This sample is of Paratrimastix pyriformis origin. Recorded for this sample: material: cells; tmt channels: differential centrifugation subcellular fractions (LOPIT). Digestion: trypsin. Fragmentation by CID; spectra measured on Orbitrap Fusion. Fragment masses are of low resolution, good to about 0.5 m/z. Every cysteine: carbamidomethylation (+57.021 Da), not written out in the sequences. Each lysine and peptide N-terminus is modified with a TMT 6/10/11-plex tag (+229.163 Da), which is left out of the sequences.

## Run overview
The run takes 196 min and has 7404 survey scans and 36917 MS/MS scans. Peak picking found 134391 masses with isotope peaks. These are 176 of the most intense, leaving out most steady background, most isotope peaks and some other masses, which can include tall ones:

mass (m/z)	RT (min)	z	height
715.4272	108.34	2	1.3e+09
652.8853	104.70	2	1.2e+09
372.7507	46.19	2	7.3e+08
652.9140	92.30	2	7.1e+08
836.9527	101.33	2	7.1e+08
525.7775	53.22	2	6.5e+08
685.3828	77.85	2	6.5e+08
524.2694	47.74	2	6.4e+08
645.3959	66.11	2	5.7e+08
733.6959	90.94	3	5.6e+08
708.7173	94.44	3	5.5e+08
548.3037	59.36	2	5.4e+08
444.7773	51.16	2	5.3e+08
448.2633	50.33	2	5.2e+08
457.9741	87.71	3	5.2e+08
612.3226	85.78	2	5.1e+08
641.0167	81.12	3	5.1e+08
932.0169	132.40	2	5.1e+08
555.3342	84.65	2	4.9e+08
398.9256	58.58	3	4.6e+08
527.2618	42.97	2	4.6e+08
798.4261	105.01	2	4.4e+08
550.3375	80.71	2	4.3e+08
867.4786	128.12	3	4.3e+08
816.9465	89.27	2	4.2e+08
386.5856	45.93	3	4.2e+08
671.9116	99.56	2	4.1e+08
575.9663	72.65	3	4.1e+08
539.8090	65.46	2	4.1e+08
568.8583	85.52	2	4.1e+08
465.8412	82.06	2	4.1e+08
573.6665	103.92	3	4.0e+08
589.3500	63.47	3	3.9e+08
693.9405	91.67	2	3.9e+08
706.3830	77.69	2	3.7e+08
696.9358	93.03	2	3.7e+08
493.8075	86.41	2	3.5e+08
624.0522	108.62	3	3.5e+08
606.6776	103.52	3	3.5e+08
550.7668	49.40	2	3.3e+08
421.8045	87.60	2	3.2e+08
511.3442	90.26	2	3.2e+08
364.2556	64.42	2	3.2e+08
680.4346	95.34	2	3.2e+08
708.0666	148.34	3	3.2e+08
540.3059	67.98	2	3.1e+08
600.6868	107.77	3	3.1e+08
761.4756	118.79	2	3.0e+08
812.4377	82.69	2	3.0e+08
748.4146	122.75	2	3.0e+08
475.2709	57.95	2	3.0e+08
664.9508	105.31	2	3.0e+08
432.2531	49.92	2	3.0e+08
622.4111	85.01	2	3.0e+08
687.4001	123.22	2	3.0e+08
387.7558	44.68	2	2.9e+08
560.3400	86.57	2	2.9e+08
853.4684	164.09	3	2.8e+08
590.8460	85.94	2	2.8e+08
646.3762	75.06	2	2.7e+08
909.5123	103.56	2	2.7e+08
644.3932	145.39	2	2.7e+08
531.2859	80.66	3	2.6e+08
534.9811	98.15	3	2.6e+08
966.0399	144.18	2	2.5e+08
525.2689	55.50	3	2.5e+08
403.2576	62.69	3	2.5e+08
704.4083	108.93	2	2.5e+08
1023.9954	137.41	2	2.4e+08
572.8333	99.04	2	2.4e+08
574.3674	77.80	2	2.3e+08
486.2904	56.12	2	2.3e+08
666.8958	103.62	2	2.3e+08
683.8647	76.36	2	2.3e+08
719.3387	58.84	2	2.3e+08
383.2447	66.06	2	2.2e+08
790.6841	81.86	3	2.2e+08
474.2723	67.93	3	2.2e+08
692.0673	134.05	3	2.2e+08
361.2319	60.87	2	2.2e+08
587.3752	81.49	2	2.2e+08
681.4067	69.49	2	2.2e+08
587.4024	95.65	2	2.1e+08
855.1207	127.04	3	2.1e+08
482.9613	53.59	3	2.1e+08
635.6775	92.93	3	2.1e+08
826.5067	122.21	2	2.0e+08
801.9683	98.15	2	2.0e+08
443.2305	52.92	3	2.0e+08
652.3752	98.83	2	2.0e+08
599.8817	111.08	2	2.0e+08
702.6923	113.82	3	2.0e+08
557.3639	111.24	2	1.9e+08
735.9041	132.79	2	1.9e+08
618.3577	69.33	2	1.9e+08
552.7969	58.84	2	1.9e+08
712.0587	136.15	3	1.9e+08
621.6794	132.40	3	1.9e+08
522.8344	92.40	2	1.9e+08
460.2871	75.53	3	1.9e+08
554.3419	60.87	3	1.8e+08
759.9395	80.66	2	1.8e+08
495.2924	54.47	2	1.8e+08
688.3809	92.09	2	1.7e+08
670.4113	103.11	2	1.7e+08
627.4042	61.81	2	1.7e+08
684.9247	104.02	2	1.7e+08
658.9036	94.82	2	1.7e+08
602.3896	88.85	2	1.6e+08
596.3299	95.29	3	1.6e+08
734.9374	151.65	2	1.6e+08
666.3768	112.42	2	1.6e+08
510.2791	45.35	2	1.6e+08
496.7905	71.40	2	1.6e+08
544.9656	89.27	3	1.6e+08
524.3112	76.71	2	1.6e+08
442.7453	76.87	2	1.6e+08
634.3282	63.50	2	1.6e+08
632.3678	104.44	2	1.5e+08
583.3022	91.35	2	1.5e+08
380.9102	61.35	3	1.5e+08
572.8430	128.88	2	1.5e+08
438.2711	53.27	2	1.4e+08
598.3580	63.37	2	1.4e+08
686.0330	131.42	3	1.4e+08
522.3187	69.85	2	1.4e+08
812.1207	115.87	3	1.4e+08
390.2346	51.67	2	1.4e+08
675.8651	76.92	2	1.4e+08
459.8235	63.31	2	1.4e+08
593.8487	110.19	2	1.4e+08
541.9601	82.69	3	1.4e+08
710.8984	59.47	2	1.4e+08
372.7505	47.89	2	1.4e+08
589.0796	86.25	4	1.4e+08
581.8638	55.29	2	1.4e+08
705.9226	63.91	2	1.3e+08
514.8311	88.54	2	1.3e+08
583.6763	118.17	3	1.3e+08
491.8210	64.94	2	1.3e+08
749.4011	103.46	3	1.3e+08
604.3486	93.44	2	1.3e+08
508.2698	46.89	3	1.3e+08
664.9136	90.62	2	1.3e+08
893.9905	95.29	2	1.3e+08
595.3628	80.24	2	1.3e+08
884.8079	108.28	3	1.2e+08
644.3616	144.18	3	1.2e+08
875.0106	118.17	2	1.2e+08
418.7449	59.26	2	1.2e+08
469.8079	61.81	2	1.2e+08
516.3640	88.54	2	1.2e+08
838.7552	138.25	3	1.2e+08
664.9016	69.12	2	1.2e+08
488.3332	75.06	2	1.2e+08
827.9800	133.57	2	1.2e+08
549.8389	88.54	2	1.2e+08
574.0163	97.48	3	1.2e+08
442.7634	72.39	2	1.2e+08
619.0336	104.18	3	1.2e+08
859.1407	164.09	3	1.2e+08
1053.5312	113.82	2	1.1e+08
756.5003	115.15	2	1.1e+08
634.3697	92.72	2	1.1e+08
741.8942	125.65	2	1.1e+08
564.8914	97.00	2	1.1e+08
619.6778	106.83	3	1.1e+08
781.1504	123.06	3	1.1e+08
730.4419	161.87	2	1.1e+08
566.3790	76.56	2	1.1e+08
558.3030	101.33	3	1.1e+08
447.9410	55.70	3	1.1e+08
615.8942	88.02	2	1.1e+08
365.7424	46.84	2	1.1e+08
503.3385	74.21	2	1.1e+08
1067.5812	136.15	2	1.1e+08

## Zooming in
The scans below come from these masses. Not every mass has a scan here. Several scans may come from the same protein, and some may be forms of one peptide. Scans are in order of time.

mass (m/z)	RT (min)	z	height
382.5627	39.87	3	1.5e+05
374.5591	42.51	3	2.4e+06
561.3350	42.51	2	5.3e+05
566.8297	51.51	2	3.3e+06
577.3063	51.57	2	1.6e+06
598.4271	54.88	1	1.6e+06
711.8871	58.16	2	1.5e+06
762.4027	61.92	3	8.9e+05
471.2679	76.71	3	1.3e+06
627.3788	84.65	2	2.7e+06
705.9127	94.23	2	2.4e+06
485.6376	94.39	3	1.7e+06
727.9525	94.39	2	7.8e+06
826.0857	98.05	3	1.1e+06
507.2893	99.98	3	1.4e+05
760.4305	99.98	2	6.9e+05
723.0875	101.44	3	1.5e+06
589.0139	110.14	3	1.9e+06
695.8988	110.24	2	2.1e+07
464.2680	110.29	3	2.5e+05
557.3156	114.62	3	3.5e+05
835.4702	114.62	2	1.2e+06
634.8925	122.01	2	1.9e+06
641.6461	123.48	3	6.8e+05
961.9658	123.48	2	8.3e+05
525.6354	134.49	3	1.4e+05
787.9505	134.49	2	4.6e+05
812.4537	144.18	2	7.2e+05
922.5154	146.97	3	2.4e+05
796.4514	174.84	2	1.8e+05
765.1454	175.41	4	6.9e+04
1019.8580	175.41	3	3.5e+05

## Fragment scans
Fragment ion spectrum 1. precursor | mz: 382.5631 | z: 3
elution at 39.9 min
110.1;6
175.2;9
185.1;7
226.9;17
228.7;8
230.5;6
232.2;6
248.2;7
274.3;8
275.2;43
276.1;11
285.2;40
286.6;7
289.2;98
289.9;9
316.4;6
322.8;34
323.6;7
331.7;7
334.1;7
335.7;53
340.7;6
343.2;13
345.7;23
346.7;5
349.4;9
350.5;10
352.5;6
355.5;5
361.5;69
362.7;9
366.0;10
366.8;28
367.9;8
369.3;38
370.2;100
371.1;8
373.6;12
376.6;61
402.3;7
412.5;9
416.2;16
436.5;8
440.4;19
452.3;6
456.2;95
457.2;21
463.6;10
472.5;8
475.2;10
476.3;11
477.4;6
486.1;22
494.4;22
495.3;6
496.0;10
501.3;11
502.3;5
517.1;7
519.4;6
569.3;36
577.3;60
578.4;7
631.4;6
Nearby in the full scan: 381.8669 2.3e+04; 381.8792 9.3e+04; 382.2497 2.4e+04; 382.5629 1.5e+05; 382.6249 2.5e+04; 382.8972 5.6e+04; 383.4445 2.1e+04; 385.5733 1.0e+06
Proposed sequence: LPHISHGR, 99%
Protein: alpha-1,3-mannosyl-glycoprotein 2-beta-N-acetylglucosaminyltransferase (PAPYR_8739, A0ABQ8UE42)
Peak assignments: 289.2 = b3++ | 456.2 = y4+ | 376.6 = p-H2O+++ | 577.3 = b3+ | 285.2 = y5++ | 369.3 = y3+ | 569.3 = y5+ | 345.7 = b4++ | 457.2 = y4+ iso1 | 440.4 = b2+ | 343.2 = b1+ | 175.2 = y1+ | 228.7 = y4++ | 578.4 = b3+ iso1 | 402.3 = y7++ | 110.1 = Imm-H | 232.2 = y2+

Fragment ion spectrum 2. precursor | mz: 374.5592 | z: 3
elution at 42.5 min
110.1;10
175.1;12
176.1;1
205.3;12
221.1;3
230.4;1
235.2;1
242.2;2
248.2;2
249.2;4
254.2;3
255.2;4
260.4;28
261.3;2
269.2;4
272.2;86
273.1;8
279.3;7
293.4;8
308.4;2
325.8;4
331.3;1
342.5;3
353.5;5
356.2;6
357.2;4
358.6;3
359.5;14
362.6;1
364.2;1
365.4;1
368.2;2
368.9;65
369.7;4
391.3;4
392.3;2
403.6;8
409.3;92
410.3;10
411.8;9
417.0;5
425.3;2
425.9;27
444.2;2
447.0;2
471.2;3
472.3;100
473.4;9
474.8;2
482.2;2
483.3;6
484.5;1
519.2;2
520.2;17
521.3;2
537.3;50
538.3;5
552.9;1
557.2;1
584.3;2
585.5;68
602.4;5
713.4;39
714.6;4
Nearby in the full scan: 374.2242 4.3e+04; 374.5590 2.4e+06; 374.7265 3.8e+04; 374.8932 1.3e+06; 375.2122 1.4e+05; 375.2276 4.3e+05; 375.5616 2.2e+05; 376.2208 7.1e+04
Proposed sequence: ELIQHPR, 99%
Protein: alpha-1,3-mannosyl-glycoprotein 2-beta-N-acetylglucosaminyltransferase (PAPYR_8739, A0ABQ8UE42)
Peak assignments: 472.3 = b2+ | 409.3 = y3+ | 272.2 = y2+ | 585.5 = b3+ | 368.9 = p-H2O+++ | 537.3 = y4+ | 713.4 = b4+ | 425.9 = b5++ | 520.2 = y4-NH3+ | 205.3 = y3++ | 175.1 = y1+ | 410.3 = y3+ iso1 | 110.1 = Imm-H | 473.4 = b2+ iso1 | 538.3 = y4+ iso1 | 269.2 = y4++ | 325.8 = y5++ | 714.6 = b4+ iso1 | 391.3 = y3-H2O+ | 254.2 = y2-H2O+ | 444.2 = a2+ | 521.3 = y4-NH3+ iso1

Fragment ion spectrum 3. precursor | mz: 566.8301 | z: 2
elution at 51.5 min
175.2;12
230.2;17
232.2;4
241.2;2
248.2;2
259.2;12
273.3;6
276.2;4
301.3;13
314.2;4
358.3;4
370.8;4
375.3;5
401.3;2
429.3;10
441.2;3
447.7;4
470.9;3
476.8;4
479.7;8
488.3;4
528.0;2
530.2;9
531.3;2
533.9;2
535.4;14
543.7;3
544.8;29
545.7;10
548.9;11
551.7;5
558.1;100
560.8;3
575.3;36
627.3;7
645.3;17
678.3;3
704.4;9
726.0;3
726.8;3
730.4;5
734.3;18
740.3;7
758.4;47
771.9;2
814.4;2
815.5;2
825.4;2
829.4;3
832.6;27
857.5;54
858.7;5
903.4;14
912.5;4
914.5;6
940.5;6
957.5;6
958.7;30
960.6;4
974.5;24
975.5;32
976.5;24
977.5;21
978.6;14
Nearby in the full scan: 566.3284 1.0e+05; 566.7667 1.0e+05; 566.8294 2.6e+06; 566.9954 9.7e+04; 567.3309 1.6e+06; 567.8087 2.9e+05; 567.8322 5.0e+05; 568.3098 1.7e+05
Proposed sequence: AQESLVTR, 99%
Protein: Nuclear pore complex protein (PAPYR_2969, A0ABQ8UNH9)
Peak assignments: 558.1 = p-H2O++ | 857.5 = b6+ | 758.4 = b5+ | 575.3 = y5+ | 958.7 = b7+ | 832.6 = y7+ | 645.3 = b4+ | 301.3 = b1+ | 175.2 = y1+ | 259.2 = y2-NH3+ | 429.3 = b2+ | 704.4 = y6+ | 530.2 = a3+ | 627.3 = b4-H2O+ | 740.3 = b5-H2O+ | 940.5 = b7-H2O+ | 273.3 = a1+ | 375.3 = y3+ | 276.2 = y2+ | 488.3 = y4+ | 358.3 = y3-NH3+ | 814.4 = y7-H2O+ | 401.3 = a2+

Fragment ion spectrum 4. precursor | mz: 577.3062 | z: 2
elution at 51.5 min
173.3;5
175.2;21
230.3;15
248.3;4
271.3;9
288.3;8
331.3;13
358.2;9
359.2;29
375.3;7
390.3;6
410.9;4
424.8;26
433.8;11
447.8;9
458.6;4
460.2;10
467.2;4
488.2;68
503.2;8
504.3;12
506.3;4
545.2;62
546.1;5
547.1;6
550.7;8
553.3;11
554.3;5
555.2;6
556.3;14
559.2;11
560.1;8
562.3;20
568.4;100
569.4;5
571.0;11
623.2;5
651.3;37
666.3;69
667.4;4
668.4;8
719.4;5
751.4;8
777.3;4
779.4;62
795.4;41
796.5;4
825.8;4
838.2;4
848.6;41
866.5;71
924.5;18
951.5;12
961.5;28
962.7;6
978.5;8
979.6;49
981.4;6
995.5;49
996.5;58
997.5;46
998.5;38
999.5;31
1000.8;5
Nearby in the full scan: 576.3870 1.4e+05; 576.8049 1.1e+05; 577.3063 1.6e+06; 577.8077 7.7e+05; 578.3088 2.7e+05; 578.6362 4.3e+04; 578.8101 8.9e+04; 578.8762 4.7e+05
Proposed sequence: EEYQSLR, 99%
Protein: Nuclear pore complex protein (PAPYR_2969, A0ABQ8UNH9)
Peak assignments: 568.4 = p-H2O++ | 866.5 = b5+ | 666.3 = y5+ | 488.2 = b2+ | 779.4 = b4+ | 979.6 = b6+ | 795.4 = y6+ | 651.3 = b3+ | 359.2 = b1+ | 961.5 = b6-H2O+ | 175.2 = y1+ | 331.3 = a1+ | 951.5 = a6+ | 460.2 = a2+ | 358.2 = y3-NH3+ | 271.3 = y2-NH3+ | 288.3 = y2+ | 751.4 = a4+ | 503.2 = y4+ | 375.3 = y3+ | 962.7 = b6-H2O+ iso1 | 623.2 = a3+ | 667.4 = y5+ iso1 | 777.3 = y6-H2O+ | 796.5 = y6+ iso1

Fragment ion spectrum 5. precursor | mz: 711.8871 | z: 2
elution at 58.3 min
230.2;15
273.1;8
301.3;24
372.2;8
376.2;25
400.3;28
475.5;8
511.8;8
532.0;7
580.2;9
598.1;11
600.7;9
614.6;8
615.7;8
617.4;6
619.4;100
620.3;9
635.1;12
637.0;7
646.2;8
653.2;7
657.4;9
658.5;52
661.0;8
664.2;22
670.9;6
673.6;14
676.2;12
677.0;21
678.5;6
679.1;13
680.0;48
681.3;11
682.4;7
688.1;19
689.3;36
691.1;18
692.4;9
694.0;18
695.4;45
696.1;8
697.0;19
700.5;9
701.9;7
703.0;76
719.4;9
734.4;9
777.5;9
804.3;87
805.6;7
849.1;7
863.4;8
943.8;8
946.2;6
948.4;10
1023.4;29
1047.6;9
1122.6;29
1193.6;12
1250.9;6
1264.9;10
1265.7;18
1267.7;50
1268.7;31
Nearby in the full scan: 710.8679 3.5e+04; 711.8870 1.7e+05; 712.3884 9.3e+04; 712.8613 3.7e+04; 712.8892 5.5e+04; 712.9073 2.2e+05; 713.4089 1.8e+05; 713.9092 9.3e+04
Proposed sequence: AVCEDGSVK, 99%
Protein: X-ray repair cross-complementing protein 5 (PAPYR_2269, A0ABQ8UV38)
Peak assignments: 619.4 = y4+ | 804.3 = b5+ | 703.0 = p-H2O++ | 689.3 = b4+ | 1023.4 = y7+ | 1122.6 = y8+ | 400.3 = b2+ | 376.2 = y1+ | 301.3 = b1+ | 948.4 = b7+ | 620.3 = y4+ iso1 | 734.4 = y5+ | 1047.6 = b8+ | 863.4 = y6+ | 273.1 = a1+ | 475.5 = y2+ | 372.2 = a2+

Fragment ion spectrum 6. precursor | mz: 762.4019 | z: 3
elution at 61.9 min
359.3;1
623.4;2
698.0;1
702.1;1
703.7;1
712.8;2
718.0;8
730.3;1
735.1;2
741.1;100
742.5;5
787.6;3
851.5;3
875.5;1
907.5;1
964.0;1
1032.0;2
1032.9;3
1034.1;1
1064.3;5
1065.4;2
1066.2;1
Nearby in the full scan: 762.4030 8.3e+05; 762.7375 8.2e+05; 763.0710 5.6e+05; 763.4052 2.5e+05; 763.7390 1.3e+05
Proposed sequence: EICAGSETKPACM[+15.9949]K, 90%
Protein: S1/P1 Nuclease (PAPYR_6817, A0ABQ8UEG6)
Peak assignments: 718.0 = b9++ | 742.5 = b5-H2O+ | 851.5 = y5+

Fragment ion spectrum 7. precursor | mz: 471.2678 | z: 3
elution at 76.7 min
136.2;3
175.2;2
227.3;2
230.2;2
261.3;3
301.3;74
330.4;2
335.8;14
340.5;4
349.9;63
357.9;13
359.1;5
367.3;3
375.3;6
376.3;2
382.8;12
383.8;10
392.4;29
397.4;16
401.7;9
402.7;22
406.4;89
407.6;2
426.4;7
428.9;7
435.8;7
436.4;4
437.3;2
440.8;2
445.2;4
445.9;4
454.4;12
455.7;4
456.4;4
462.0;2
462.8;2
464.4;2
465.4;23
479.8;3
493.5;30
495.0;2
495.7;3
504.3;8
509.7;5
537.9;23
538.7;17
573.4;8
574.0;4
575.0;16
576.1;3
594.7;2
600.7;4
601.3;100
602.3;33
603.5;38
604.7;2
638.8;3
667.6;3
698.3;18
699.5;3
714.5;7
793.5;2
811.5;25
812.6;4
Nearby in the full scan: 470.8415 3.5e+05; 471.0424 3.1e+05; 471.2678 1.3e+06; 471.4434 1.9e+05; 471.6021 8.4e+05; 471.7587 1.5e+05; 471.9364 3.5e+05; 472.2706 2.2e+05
Proposed sequence: HSPFLPESLR, 99%
Protein: alpha-1,3-mannosyl-glycoprotein 2-beta-N-acetylglucosaminyltransferase (PAPYR_8739, A0ABQ8UE42)
Peak assignments: 601.3 = y5+ | 406.4 = b5++ | 301.3 = y5++ | 349.9 = b4++ | 602.3 = y5+ iso1 | 811.5 = b5+ | 465.4 = p-H2O+++ | 698.3 = b4+ | 397.4 = b5-H2O++ | 357.9 = y6++ | 454.4 = b2+ | 504.3 = y4+ | 714.5 = y6+ | 426.4 = a2+ | 375.3 = y3+ | 812.6 = b5+ iso1 | 367.3 = b1+ | 699.5 = b4+ iso1 | 479.8 = y8++ | 376.3 = y3+ iso1 | 175.2 = y1+

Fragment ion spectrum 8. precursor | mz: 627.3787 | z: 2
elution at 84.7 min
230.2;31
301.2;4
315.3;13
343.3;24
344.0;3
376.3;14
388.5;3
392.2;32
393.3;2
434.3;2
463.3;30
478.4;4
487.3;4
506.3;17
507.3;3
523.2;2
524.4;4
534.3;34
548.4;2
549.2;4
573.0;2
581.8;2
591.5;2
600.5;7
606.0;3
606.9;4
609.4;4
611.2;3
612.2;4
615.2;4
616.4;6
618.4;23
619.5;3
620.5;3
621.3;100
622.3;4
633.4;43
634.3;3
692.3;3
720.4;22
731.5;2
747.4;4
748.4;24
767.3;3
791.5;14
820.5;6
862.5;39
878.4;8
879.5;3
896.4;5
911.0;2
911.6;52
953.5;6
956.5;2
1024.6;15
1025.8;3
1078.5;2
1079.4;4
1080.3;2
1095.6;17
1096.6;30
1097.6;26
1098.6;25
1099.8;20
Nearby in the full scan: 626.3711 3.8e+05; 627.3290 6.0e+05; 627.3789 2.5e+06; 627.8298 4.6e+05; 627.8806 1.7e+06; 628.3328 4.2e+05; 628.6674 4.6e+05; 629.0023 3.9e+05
Proposed sequence: LYDVASK, 99%
Protein: SH3 domain-containing protein (PAPYR_2097, A0ABQ8UVC3)
Peak assignments: 621.3 = b3+ | 911.6 = y6+ | 633.4 = y4+ | 534.3 = y3+ | 463.3 = y2+ | 343.3 = b1+ | 748.4 = y5+ | 618.4 = p-H2O++ | 720.4 = b4+ | 506.3 = b2+ | 376.3 = y1+ | 791.5 = b5+ | 315.3 = a1+ | 878.4 = b6+ | 616.4 = y4-NH3+ | 622.3 = b3+ iso1 | 478.4 = a2+ | 507.3 = b2+ iso1 | 634.3 = y4+ iso1 | 879.5 = b6+ iso1 | 731.5 = y5-NH3+

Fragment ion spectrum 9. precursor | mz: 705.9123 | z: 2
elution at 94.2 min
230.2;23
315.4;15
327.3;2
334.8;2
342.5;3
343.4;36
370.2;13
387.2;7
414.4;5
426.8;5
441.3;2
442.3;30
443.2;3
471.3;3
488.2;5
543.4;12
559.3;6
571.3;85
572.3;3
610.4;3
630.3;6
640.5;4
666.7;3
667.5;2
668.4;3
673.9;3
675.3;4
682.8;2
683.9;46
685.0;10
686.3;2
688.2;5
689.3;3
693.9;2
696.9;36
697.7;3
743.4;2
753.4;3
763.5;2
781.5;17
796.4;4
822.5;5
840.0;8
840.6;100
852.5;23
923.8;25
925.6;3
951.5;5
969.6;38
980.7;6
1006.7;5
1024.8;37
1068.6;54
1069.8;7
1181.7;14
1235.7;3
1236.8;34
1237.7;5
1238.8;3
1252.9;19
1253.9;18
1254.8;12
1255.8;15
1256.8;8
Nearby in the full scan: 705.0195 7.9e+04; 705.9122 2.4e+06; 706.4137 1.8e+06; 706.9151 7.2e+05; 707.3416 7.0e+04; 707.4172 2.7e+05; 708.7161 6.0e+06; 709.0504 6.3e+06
Proposed sequence: LVEPLAATPDR, 99%
Protein: Nuclear pore complex protein (PAPYR_2969, A0ABQ8UNH9)
Peak assignments: 840.6 = y8+ | 571.3 = b3+ | 1068.6 = y10+ | 969.6 = y9+ | 1024.8 = b8+ | 343.4 = b1+ | 696.9 = p-H2O++ | 1236.8 = b10+ | 442.3 = b2+ | 923.8 = b7+ | 852.5 = b6+ | 781.5 = b5+ | 315.4 = a1+ | 370.2 = y3-NH3+ | 543.4 = a3+ | 1069.8 = y10+ iso1 | 387.2 = y3+ | 630.3 = y6+ | 559.3 = y5+ | 1006.7 = b8-H2O+ | 488.2 = y4+ | 1237.7 = b10+ iso1 | 414.4 = a2+ | 951.5 = y9-H2O+ | 822.5 = y8-H2O+ | 640.5 = a4+ | 668.4 = b4+ | 572.3 = b3+ iso1 | 471.3 = y4-NH3+ | 443.2 = b2+ iso1 | 763.5 = b5-H2O+ | 743.4 = y7+

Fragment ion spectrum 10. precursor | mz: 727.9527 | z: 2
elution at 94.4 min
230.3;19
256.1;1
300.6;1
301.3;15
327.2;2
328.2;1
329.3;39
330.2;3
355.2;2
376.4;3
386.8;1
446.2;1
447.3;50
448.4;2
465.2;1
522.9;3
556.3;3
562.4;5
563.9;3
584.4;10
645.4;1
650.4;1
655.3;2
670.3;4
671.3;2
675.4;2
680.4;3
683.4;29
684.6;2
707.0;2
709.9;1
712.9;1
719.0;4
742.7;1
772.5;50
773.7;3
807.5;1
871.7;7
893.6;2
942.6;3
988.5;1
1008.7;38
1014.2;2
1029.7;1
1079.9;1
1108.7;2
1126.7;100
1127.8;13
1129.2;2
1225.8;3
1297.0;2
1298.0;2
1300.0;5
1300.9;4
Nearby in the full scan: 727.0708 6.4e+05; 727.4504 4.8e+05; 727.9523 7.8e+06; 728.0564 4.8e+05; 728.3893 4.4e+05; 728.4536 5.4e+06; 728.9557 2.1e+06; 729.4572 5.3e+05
Proposed sequence: VPSAVPIDAK, 99%
Protein: X-ray repair cross-complementing protein 5 (PAPYR_2269, A0ABQ8UV38)
Peak assignments: 1126.7 = y9+ | 772.5 = y5+ | 447.3 = y2+ | 329.3 = b1+ | 1008.7 = b8+ | 683.4 = b5+ | 301.3 = a1+ | 1127.8 = y9+ iso1 | 584.4 = b4+ | 871.7 = y6+ | 562.4 = y3+ | 719.0 = p-H2O++ | 376.4 = y1+ | 942.6 = y7+ | 556.3 = a4+ | 563.9 = y9++ | 655.3 = a5+ | 1108.7 = y9-H2O+ | 448.4 = y2+ iso1 | 684.6 = b5+ iso1

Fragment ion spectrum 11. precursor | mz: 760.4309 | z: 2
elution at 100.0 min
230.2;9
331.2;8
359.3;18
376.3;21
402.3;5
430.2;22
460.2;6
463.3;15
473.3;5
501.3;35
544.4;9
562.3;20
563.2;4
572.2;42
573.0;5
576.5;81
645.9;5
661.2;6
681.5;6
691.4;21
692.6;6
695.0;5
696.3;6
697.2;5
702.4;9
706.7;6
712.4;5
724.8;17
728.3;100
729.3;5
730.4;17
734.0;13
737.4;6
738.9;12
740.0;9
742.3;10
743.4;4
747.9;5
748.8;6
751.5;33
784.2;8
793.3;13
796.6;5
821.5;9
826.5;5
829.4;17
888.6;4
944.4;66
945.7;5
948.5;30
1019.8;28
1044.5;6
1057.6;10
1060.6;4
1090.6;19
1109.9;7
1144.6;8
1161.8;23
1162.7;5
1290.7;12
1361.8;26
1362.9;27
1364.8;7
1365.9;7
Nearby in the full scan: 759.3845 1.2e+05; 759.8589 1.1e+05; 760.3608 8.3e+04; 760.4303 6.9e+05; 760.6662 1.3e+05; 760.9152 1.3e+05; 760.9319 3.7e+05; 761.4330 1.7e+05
Proposed sequence: EAAAWADLSK, 99%
Protein: S1/P1 Nuclease (PAPYR_6817, A0ABQ8UEG6)
Peak assignments: 576.5 = y3+ | 944.4 = b7+ | 572.2 = b4+ | 501.3 = b3+ | 751.5 = p-H2O++ | 948.5 = y6+ | 1161.8 = y9+ | 430.2 = b2+ | 691.4 = y4+ | 376.3 = y1+ | 1090.6 = y8+ | 359.3 = b1+ or y1-NH3+ | 730.4 = a5+ | 829.4 = b6+ | 463.3 = y2+ | 1057.6 = b8+ | 544.4 = a4+ | 1144.6 = b9+ or y9-NH3+ | 331.2 = a1+ | 573.0 = b4+ iso1 | 402.3 = a2+ | 1162.7 = y9+ iso1 | 473.3 = a3+

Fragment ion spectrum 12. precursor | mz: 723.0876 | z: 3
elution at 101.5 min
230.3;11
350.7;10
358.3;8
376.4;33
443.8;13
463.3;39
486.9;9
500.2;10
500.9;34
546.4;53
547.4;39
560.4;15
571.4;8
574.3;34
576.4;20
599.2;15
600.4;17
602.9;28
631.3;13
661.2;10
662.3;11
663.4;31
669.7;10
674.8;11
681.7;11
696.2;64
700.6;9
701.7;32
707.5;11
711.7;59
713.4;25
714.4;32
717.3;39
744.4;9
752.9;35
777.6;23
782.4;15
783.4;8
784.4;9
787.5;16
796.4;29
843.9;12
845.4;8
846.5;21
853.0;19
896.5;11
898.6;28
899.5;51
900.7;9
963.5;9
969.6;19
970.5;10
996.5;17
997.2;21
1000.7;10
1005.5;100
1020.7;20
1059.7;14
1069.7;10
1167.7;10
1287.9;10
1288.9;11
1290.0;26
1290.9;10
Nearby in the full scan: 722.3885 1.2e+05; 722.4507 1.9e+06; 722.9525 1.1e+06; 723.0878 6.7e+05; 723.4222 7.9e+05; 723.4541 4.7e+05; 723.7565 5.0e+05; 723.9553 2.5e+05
Proposed sequence: KIWNFGGENSLSK, 99%
Protein: Hydrogenase maturase HydE (PAPYR_4383, M4QSW6)
Peak assignments: 696.2 = b8++ | 463.3 = y2+ | 717.3 = p-H2O+++ | 752.9 = b9++ | 500.9 = b4++ | 574.3 = b5++ | 376.4 = y1+ | 663.4 = y4+ | 796.4 = b10++ | 602.9 = b6++ | 777.6 = y5+ | 1020.7 = y8+ | 576.4 = y3+ | 853.0 = b11++ | 787.5 = b10-H2O++ | 631.3 = b7++ | 443.8 = b3++ | 896.5 = b12++ | 1000.7 = b4+ | 1167.7 = y9+ | 700.6 = b2+ | 963.5 = y7+ | 358.3 = y1-H2O+

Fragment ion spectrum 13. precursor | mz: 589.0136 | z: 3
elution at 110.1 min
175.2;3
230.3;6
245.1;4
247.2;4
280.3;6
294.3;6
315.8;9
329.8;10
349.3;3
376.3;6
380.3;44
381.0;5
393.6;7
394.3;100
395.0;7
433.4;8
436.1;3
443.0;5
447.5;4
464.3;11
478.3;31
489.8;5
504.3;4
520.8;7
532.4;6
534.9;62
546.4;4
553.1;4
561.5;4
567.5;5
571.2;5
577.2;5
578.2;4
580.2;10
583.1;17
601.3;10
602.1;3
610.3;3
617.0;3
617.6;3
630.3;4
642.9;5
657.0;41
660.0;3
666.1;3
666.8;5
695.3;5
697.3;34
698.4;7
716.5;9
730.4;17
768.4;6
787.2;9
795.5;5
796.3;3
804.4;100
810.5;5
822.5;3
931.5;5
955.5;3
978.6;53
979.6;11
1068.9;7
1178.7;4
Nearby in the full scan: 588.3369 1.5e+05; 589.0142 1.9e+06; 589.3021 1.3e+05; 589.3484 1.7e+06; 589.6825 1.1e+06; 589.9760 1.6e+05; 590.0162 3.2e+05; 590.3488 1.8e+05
Proposed sequence: KAEPALPFFMR, 99%
Protein: Hydrogenase maturase HydE (PAPYR_4383, M4QSW6)
Peak assignments: 394.3 = b3++ | 534.9 = b6++ | 978.6 = y8+ | 657.0 = b8++ | 697.3 = y5+ | 478.3 = b5++ | 730.4 = b9++ | 979.6 = y8+ iso1 | 329.8 = b2++ | 787.2 = b10-H2O++ or b3+ | 698.4 = y5+ iso1 | 1068.9 = b6+ | 489.8 = y8++ | 810.5 = y6+ | 1178.7 = y10+ | 175.2 = y1+ | 955.5 = b5+ | 349.3 = y5++

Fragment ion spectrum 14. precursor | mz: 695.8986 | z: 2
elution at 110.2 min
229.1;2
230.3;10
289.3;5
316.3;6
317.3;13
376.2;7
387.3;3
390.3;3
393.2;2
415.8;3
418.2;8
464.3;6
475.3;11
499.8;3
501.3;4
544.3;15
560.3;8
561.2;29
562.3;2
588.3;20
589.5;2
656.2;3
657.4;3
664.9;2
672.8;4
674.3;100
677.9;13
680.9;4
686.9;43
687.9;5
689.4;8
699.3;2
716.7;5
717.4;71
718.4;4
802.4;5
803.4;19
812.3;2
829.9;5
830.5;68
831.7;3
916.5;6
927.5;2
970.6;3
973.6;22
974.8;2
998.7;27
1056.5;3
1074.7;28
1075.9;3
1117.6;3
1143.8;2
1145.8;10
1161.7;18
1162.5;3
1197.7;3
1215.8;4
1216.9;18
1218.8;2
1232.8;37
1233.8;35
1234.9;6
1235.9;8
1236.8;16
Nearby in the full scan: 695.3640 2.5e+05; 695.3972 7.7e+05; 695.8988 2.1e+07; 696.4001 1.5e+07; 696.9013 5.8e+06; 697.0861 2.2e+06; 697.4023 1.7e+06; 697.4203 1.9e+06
Proposed sequence: STGLELPAFAR, 99%
Protein: S1/P1 Nuclease (PAPYR_6817, A0ABQ8UEG6)
Peak assignments: 674.3 = y6+ | 717.4 = b5+ | 830.5 = b6+ | 686.9 = p-H2O++ | 561.2 = y5+ | 1074.7 = y10+ | 998.7 = b8+ | 973.6 = y9+ | 588.3 = b4+ | 803.4 = y7+ | 1216.9 = b10+ | 544.3 = y5-NH3+ | 317.3 = b1+ | 475.3 = b3+ | 1145.8 = b9+ | 418.2 = b2+ | 689.4 = a5+ | 560.3 = a4+ | 376.2 = y3-NH3+ | 916.5 = y8+ | 464.3 = y4+ | 289.3 = a1+ | 718.4 = b5+ iso1 | 831.7 = b6+ iso1 | 1117.6 = a9+ | 1056.5 = y10-H2O+ | 390.3 = a2+ | 970.6 = a8+ | 562.3 = y5+ iso1 | 393.2 = y3+ | 927.5 = b7+ | 589.5 = b4+ iso1 | 229.1 = y2-NH3+

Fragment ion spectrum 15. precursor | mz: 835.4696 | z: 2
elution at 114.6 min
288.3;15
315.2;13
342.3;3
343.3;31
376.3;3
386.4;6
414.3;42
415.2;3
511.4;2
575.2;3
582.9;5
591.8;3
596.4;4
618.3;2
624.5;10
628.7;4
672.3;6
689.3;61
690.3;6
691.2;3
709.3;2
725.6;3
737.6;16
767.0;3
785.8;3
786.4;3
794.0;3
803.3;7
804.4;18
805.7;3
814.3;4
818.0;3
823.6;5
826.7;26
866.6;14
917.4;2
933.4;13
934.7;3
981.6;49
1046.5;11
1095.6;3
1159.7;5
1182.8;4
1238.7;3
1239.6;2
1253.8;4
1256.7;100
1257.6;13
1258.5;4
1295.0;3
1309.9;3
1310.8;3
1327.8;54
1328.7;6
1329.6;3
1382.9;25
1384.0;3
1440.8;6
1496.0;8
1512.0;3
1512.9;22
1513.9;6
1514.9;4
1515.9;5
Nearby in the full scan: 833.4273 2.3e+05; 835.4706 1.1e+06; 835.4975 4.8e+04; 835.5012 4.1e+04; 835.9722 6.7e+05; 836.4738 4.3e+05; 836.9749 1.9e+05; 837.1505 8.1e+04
Proposed sequence: IAPLLEDNSAELR, 99%
Protein: Uncharacterized protein (PAPYR_6694, A0ABQ8UER1)
Peak assignments: 1256.7 = y11+ | 689.3 = y6+ | 1327.8 = y12+ | 981.6 = b7+ | 414.3 = b2+ | 343.3 = b1+ | 826.7 = p-H2O++ | 1382.9 = b11+ | 804.4 = y7+ | 737.6 = b5+ | 288.3 = y2+ | 866.6 = b6+ | 315.2 = a1+ | 933.4 = y8+ | 1257.6 = y11+ iso1 | 1046.5 = y9+ | 624.5 = b4+ | 1496.0 = b12+ | 690.3 = y6+ iso1 | 672.3 = y6-NH3+ | 1328.7 = y12+ iso1 | 386.4 = a2+ | 1159.7 = y10+ | 596.4 = a4+ | 1182.8 = b9+ | 1253.8 = b10+ | 786.4 = y7-H2O+ | 1095.6 = b8+ | 1238.7 = y11-H2O+ | 1310.8 = y12-NH3+ | 575.2 = y5+ | 1384.0 = b11+ iso1 | 415.2 = b2+ iso1 | 511.4 = b3+

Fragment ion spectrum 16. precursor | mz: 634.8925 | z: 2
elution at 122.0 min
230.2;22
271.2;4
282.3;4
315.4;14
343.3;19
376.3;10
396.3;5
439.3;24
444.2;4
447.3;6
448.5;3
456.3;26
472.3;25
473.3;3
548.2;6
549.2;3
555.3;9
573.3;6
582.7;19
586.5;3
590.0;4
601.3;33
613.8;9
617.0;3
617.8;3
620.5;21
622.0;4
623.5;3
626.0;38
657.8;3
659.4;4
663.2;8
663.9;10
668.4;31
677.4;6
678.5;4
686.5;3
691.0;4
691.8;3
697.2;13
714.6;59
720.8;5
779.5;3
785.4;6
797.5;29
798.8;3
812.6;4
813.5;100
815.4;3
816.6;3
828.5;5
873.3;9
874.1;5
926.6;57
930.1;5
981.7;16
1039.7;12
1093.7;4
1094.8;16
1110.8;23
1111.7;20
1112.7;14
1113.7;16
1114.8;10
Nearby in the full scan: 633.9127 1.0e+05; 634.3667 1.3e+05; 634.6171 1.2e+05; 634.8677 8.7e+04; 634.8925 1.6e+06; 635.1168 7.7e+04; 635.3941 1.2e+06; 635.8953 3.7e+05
Proposed sequence: IEELVPALR, 99%
Protein: Nuclear pore complex protein (PAPYR_2969, A0ABQ8UNH9)
Peak assignments: 813.5 = b5+ | 714.6 = b4+ | 926.6 = y8+ | 626.0 = p-H2O++ | 601.3 = b3+ | 668.4 = y6+ | 797.5 = y7+ | 456.3 = y4+ | 472.3 = b2+ | 439.3 = y4-NH3+ | 343.3 = b1+ | 1094.8 = b8+ | 981.7 = b7+ | 315.4 = a1+ | 555.3 = y5+ | 573.3 = a3+ | 444.2 = a2+ | 271.2 = y2-NH3+ | 779.5 = y7-H2O+ | 473.3 = b2+ iso1 | 686.5 = a4+

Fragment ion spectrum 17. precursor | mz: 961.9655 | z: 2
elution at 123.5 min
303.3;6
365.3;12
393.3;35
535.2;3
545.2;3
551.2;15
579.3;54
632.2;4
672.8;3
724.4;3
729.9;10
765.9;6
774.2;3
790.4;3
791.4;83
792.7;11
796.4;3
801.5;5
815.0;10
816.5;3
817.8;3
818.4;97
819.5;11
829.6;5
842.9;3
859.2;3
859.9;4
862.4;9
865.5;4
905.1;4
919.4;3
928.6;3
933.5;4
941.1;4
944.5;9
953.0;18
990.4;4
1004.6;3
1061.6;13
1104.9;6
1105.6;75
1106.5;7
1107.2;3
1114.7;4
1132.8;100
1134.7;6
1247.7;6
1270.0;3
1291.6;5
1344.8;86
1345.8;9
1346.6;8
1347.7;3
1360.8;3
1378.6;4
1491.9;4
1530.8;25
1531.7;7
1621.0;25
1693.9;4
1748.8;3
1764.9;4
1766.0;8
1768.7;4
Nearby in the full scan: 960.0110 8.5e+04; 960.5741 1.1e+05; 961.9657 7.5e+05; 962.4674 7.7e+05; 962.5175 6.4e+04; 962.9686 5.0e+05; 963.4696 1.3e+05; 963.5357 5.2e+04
Proposed sequence: YWPDAGADWSLEQR, 99%
Protein: Nuclear pore complex protein (PAPYR_2969, A0ABQ8UNH9)
Peak assignments: 1132.8 = y10+ | 818.4 = y6+ | 1344.8 = y12+ | 791.4 = b4+ | 1105.6 = b8+ | 579.3 = b2+ | 393.3 = b1+ | 1530.8 = y13+ | 1621.0 = b12+ | 953.0 = p-H2O++ | 551.2 = a2+ | 1061.6 = y9+ | 365.3 = a1+ | 819.5 = y6+ iso1 | 1345.8 = y12+ iso1 | 862.4 = b5+ | 1106.5 = b8+ iso1 | 1531.7 = y13+ iso1 | 765.9 = y13++ | 303.3 = y2+ | 1247.7 = y11+ | 1291.6 = b9+ | 801.5 = y6-NH3+ | 632.2 = y5+ | 990.4 = b7+ | 1491.9 = b11+ | 933.5 = y7+ | 1114.7 = y10-H2O+ | 1378.6 = b10+ | 919.4 = b6+ | 672.8 = y12++ | 545.2 = y4+ | 1748.8 = b13+ | 1360.8 = b10-H2O+ | 1004.6 = y8+

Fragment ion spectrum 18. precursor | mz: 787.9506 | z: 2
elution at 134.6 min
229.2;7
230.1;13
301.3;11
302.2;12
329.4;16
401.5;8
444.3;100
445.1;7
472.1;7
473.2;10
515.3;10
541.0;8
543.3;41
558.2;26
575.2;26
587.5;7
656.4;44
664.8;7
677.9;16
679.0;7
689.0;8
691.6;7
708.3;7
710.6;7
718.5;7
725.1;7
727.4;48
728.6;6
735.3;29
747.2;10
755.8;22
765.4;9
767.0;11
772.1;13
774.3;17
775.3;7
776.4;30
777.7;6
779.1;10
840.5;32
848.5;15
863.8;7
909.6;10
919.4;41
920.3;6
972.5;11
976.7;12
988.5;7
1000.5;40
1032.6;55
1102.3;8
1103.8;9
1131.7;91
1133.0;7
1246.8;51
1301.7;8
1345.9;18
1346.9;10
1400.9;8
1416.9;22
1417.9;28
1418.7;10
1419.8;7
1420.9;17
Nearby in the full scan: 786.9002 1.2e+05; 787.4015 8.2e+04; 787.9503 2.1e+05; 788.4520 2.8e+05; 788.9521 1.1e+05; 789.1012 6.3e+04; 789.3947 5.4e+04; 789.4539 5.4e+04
Proposed sequence: VDVLALCPGFVR, 99%
Protein: Beta-keto acyl reductase (PAPYR_3852, A0ABQ8ULR7)
Peak assignments: 444.3 = b2+ | 1131.7 = y10+ | 1032.6 = y9+ | 1246.8 = y11+ | 727.4 = b5+ | 656.4 = b4+ | 543.3 = b3+ | 919.4 = y8+ | 1000.5 = b7+ | 840.5 = b6+ | 735.3 = y6+ | 575.2 = y5+ | 329.4 = b1+ | 848.5 = y7+ | 301.3 = a1+ | 779.1 = p-H2O++ | 515.3 = a3+ | 1301.7 = b10+ | 1400.9 = b11+ | 445.1 = b2+ iso1 | 920.3 = y8+ iso1

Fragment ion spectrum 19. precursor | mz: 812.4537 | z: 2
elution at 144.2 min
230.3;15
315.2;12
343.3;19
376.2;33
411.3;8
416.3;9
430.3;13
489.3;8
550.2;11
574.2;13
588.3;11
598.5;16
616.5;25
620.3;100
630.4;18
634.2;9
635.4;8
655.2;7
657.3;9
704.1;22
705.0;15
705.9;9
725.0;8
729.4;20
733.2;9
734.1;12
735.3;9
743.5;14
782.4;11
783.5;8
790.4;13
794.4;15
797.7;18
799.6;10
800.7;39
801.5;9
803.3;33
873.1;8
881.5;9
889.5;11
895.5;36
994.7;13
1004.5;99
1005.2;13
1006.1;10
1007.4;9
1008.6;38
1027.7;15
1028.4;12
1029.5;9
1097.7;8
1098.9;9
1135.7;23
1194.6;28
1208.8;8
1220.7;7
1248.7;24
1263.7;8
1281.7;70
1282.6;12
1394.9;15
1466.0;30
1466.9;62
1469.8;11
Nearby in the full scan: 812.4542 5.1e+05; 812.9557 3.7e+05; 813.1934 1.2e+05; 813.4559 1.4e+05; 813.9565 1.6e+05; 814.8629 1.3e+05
Proposed sequence: ISWLCDMIK, 99%
Protein: Hydrogenase maturase HydE (PAPYR_4383, M4QSW6)
Peak assignments: 620.3 = y3+ | 1004.5 = b6+ | 1281.7 = y8+ | 1008.6 = y6+ | 895.5 = y5+ | 803.3 = p-H2O++ | 376.2 = y1+ | 1194.6 = y7+ | 616.5 = b3+ | 1248.7 = b8+ | 1135.7 = b7+ | 729.4 = b4+ | 343.3 = b1+ | 430.3 = b2+ | 315.2 = a1+ | 1282.6 = y8+ iso1 | 889.5 = b5+ | 489.3 = y2+ | 1263.7 = y8-H2O+ | 1220.7 = a8+

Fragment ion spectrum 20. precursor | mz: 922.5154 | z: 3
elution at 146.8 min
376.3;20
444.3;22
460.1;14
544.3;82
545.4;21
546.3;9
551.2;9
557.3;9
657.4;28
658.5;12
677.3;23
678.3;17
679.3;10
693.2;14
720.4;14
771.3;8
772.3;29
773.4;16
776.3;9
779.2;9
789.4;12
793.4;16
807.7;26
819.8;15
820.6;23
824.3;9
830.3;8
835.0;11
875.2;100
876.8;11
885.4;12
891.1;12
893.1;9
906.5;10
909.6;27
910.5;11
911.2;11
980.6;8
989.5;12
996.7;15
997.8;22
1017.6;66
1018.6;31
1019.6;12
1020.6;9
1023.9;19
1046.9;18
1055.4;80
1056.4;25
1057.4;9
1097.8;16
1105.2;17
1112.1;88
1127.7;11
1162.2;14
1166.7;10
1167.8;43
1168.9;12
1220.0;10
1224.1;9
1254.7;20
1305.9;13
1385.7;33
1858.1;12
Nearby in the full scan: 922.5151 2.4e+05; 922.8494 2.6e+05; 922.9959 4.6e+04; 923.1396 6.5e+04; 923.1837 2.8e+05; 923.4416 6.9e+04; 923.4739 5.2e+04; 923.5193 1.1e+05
Proposed sequence: VDLYSPLPPEVQAAFHDIPAK, 99%
Protein: Nuclear pore complex protein (PAPYR_2969, A0ABQ8UNH9)
Peak assignments: 875.2 = y14++ | 544.3 = y3+ | 1055.4 = b17++ | 1017.6 = b7+ | 1018.6 = b7+ iso1 | 772.3 = y5+ | 657.4 = y4+ | 909.6 = y6+ | 997.8 = b16++ | 444.3 = b2+ | 545.4 = y3+ iso1 | 376.3 = y1+ | 1023.9 = y17++ | 1105.2 = y18++ | 773.4 = y5+ iso1 | 819.8 = b13++ | 720.4 = b4+ | 658.5 = y4+ iso1 | 789.4 = b5-H2O+ | 910.5 = y6+ iso1 | 1127.7 = y8+ | 557.3 = b3+

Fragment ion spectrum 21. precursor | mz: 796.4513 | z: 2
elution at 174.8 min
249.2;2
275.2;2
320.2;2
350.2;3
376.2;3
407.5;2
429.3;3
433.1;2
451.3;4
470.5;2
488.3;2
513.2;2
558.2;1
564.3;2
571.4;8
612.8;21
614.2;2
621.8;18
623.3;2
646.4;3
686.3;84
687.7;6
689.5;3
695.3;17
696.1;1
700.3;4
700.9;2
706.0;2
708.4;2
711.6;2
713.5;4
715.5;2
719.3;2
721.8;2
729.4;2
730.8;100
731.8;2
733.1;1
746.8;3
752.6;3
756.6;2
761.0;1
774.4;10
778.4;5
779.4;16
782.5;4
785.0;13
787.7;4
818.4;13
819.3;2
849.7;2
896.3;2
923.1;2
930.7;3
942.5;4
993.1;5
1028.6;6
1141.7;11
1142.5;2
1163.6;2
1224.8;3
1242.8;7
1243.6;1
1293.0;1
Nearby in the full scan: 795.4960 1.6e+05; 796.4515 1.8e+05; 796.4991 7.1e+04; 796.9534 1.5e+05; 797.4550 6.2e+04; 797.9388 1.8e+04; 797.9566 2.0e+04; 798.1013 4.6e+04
Proposed sequence: AQPYEPLLTFAL, 90%
Protein: Nuclear pore complex protein (PAPYR_2969, A0ABQ8UNH9)
Peak assignments: 818.4 = b5+ | 1141.7 = b8+ | 774.4 = y7+ | 1242.8 = b9+ | 1028.6 = b7+ | 451.3 = y4+ | 429.3 = b2+ | 1224.8 = b9-H2O+ | 350.2 = y3+ | 1142.5 = b8+ iso1 | 819.3 = b5+ iso1 | 564.3 = y5+ | 1163.6 = y10+ | 1243.6 = b9+ iso1

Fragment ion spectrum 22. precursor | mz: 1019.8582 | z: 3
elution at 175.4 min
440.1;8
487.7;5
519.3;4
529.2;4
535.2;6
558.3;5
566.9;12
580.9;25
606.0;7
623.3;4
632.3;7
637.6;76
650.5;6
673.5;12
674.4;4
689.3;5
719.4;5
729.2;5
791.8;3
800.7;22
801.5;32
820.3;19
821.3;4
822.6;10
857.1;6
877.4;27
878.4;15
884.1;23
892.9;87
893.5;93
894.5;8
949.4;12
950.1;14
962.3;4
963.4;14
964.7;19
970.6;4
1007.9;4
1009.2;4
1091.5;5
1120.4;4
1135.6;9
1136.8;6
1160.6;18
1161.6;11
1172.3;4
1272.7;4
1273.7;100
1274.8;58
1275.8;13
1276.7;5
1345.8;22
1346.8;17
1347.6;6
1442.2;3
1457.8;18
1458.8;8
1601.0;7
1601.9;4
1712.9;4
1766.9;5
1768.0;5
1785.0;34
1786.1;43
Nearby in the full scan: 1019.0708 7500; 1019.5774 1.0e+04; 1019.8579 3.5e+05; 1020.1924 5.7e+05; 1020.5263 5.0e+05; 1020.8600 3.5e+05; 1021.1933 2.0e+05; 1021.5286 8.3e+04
Proposed sequence: ASMIGMGPWIPSPGTPLGDPFLAQMTR, 99%
Protein: Hydrogenase maturase HydE (PAPYR_4383, M4QSW6)
Peak assignments: 1273.7 = b10+ | 892.9 = y17++ | 637.6 = b10++ | 1274.8 = b10+ iso1 | 1786.1 = y17+ iso1 | 1785.0 = y17+ | 877.4 = b7+ | 580.9 = b9++ | 884.1 = y17-H2O++ | 1345.8 = y12+ | 800.7 = y15++ | 820.3 = b6+ | 1160.6 = b9+ | 1457.8 = b12+ | 1346.8 = y12+ iso1 | 878.4 = b7+ iso1 | 963.4 = y8+ | 673.5 = y12++ | 949.4 = y18++ | 1161.6 = b9+ iso1 | 1135.6 = y10+ | 1458.8 = b12+ iso1 | 632.3 = b4+ | 1601.0 = y15+ | 857.1 = b15++ | 1136.8 = y10+ iso1 | 535.2 = y4+ | 689.3 = b5+ | 1766.9 = y17-H2O+ | 719.4 = y6+ | 1768.0 = y17-H2O+ iso1 | 821.3 = b6+ iso1 | 1712.9 = b15+ | 1601.9 = y15+ iso1 | 962.3 = b17++ | 519.3 = b3+ | 1442.2 = b26++

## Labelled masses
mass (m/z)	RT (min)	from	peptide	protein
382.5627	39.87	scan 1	LPHISHGR	alpha-1,3-mannosyl-glycoprotein 2-beta-N-acetylglucosaminyltransferase (A0ABQ8UE42)
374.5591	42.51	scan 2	ELIQHPR	alpha-1,3-mannosyl-glycoprotein 2-beta-N-acetylglucosaminyltransferase (A0ABQ8UE42)
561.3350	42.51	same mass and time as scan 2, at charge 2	ELIQHPR	alpha-1,3-mannosyl-glycoprotein 2-beta-N-acetylglucosaminyltransferase (A0ABQ8UE42)
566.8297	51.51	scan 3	AQESLVTR	Nuclear pore complex protein (A0ABQ8UNH9)
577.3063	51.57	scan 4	EEYQSLR	Nuclear pore complex protein (A0ABQ8UNH9)
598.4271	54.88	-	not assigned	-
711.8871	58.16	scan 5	AVCEDGSVK	X-ray repair cross-complementing protein 5 (A0ABQ8UV38)
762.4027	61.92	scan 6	EICAGSETKPACM[+15.9949]K	S1/P1 Nuclease (A0ABQ8UEG6)
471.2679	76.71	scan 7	HSPFLPESLR	alpha-1,3-mannosyl-glycoprotein 2-beta-N-acetylglucosaminyltransferase (A0ABQ8UE42)
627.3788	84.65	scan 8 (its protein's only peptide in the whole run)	LYDVASK	SH3 domain-containing protein (A0ABQ8UVC3) (rests on one peptide)
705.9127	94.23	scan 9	LVEPLAATPDR	Nuclear pore complex protein (A0ABQ8UNH9)
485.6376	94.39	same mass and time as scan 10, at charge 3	VPSAVPIDAK	X-ray repair cross-complementing protein 5 (A0ABQ8UV38)
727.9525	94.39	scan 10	VPSAVPIDAK	X-ray repair cross-complementing protein 5 (A0ABQ8UV38)
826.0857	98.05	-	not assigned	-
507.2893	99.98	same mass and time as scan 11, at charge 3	EAAAWADLSK	S1/P1 Nuclease (A0ABQ8UEG6)
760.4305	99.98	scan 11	EAAAWADLSK	S1/P1 Nuclease (A0ABQ8UEG6)
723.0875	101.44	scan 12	KIWNFGGENSLSK	Hydrogenase maturase HydE (M4QSW6)
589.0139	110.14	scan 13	KAEPALPFFMR	Hydrogenase maturase HydE (M4QSW6)
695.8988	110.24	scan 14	STGLELPAFAR	S1/P1 Nuclease (A0ABQ8UEG6)
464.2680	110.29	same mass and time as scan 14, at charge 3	STGLELPAFAR	S1/P1 Nuclease (A0ABQ8UEG6)
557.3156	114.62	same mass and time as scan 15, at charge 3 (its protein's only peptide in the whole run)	IAPLLEDNSAELR	Uncharacterized protein (A0ABQ8UER1) (rests on one peptide)
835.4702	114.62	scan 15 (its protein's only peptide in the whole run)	IAPLLEDNSAELR	Uncharacterized protein (A0ABQ8UER1) (rests on one peptide)
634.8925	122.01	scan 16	IEELVPALR	Nuclear pore complex protein (A0ABQ8UNH9)
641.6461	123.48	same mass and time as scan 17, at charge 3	YWPDAGADWSLEQR	Nuclear pore complex protein (A0ABQ8UNH9)
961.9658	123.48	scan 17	YWPDAGADWSLEQR	Nuclear pore complex protein (A0ABQ8UNH9)
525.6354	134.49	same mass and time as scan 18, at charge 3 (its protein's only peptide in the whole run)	VDVLALCPGFVR	Beta-keto acyl reductase (A0ABQ8ULR7) (rests on one peptide)
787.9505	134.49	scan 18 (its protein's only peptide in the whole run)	VDVLALCPGFVR	Beta-keto acyl reductase (A0ABQ8ULR7) (rests on one peptide)
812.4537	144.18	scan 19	ISWLCDMIK	Hydrogenase maturase HydE (M4QSW6)
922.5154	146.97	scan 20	VDLYSPLPPEVQAAFHDIPAK	Nuclear pore complex protein (A0ABQ8UNH9)
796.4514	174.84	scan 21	AQPYEPLLTFAL	Nuclear pore complex protein (A0ABQ8UNH9)
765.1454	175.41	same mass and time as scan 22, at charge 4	ASMIGMGPWIPSPGTPLGDPFLAQMTR	Hydrogenase maturase HydE (M4QSW6)
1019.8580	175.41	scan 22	ASMIGMGPWIPSPGTPLGDPFLAQMTR	Hydrogenase maturase HydE (M4QSW6)

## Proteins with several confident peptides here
- Scans 1, 2 and 7: 3 peptides of alpha-1,3-mannosyl-glycoprotein 2-beta-N-acetylglucosaminyltransferase (PAPYR_8739, A0ABQ8UE42). These scans cover residues 184-190, 310-317 and 476-485 of its 588 residues.
- Scans 3, 4, 9, 16, 17, 20 and 21: 7 peptides of Nuclear pore complex protein (PAPYR_2969, A0ABQ8UNH9). These scans cover residues 54-74, 161-174, 378-389, 513-523, 711-719, 893-899 and 1069-1076 of its 1393 residues.
- Scans 5 and 10: 2 peptides of X-ray repair cross-complementing protein 5 (PAPYR_2269, A0ABQ8UV38). These scans cover residues 363-372 and 628-636 of its 721 residues.
- Scans 6, 11 and 14: 3 peptides of S1/P1 Nuclease (PAPYR_6817, A0ABQ8UEG6). These scans cover residues 60-69, 196-209 and 323-333 of its 387 residues.
- Scans 12, 13, 19 and 22: 4 peptides of Hydrogenase maturase HydE (PAPYR_4383, M4QSW6). These scans cover residues 24-34, 48-60, 174-182 and 284-310 of its 458 residues.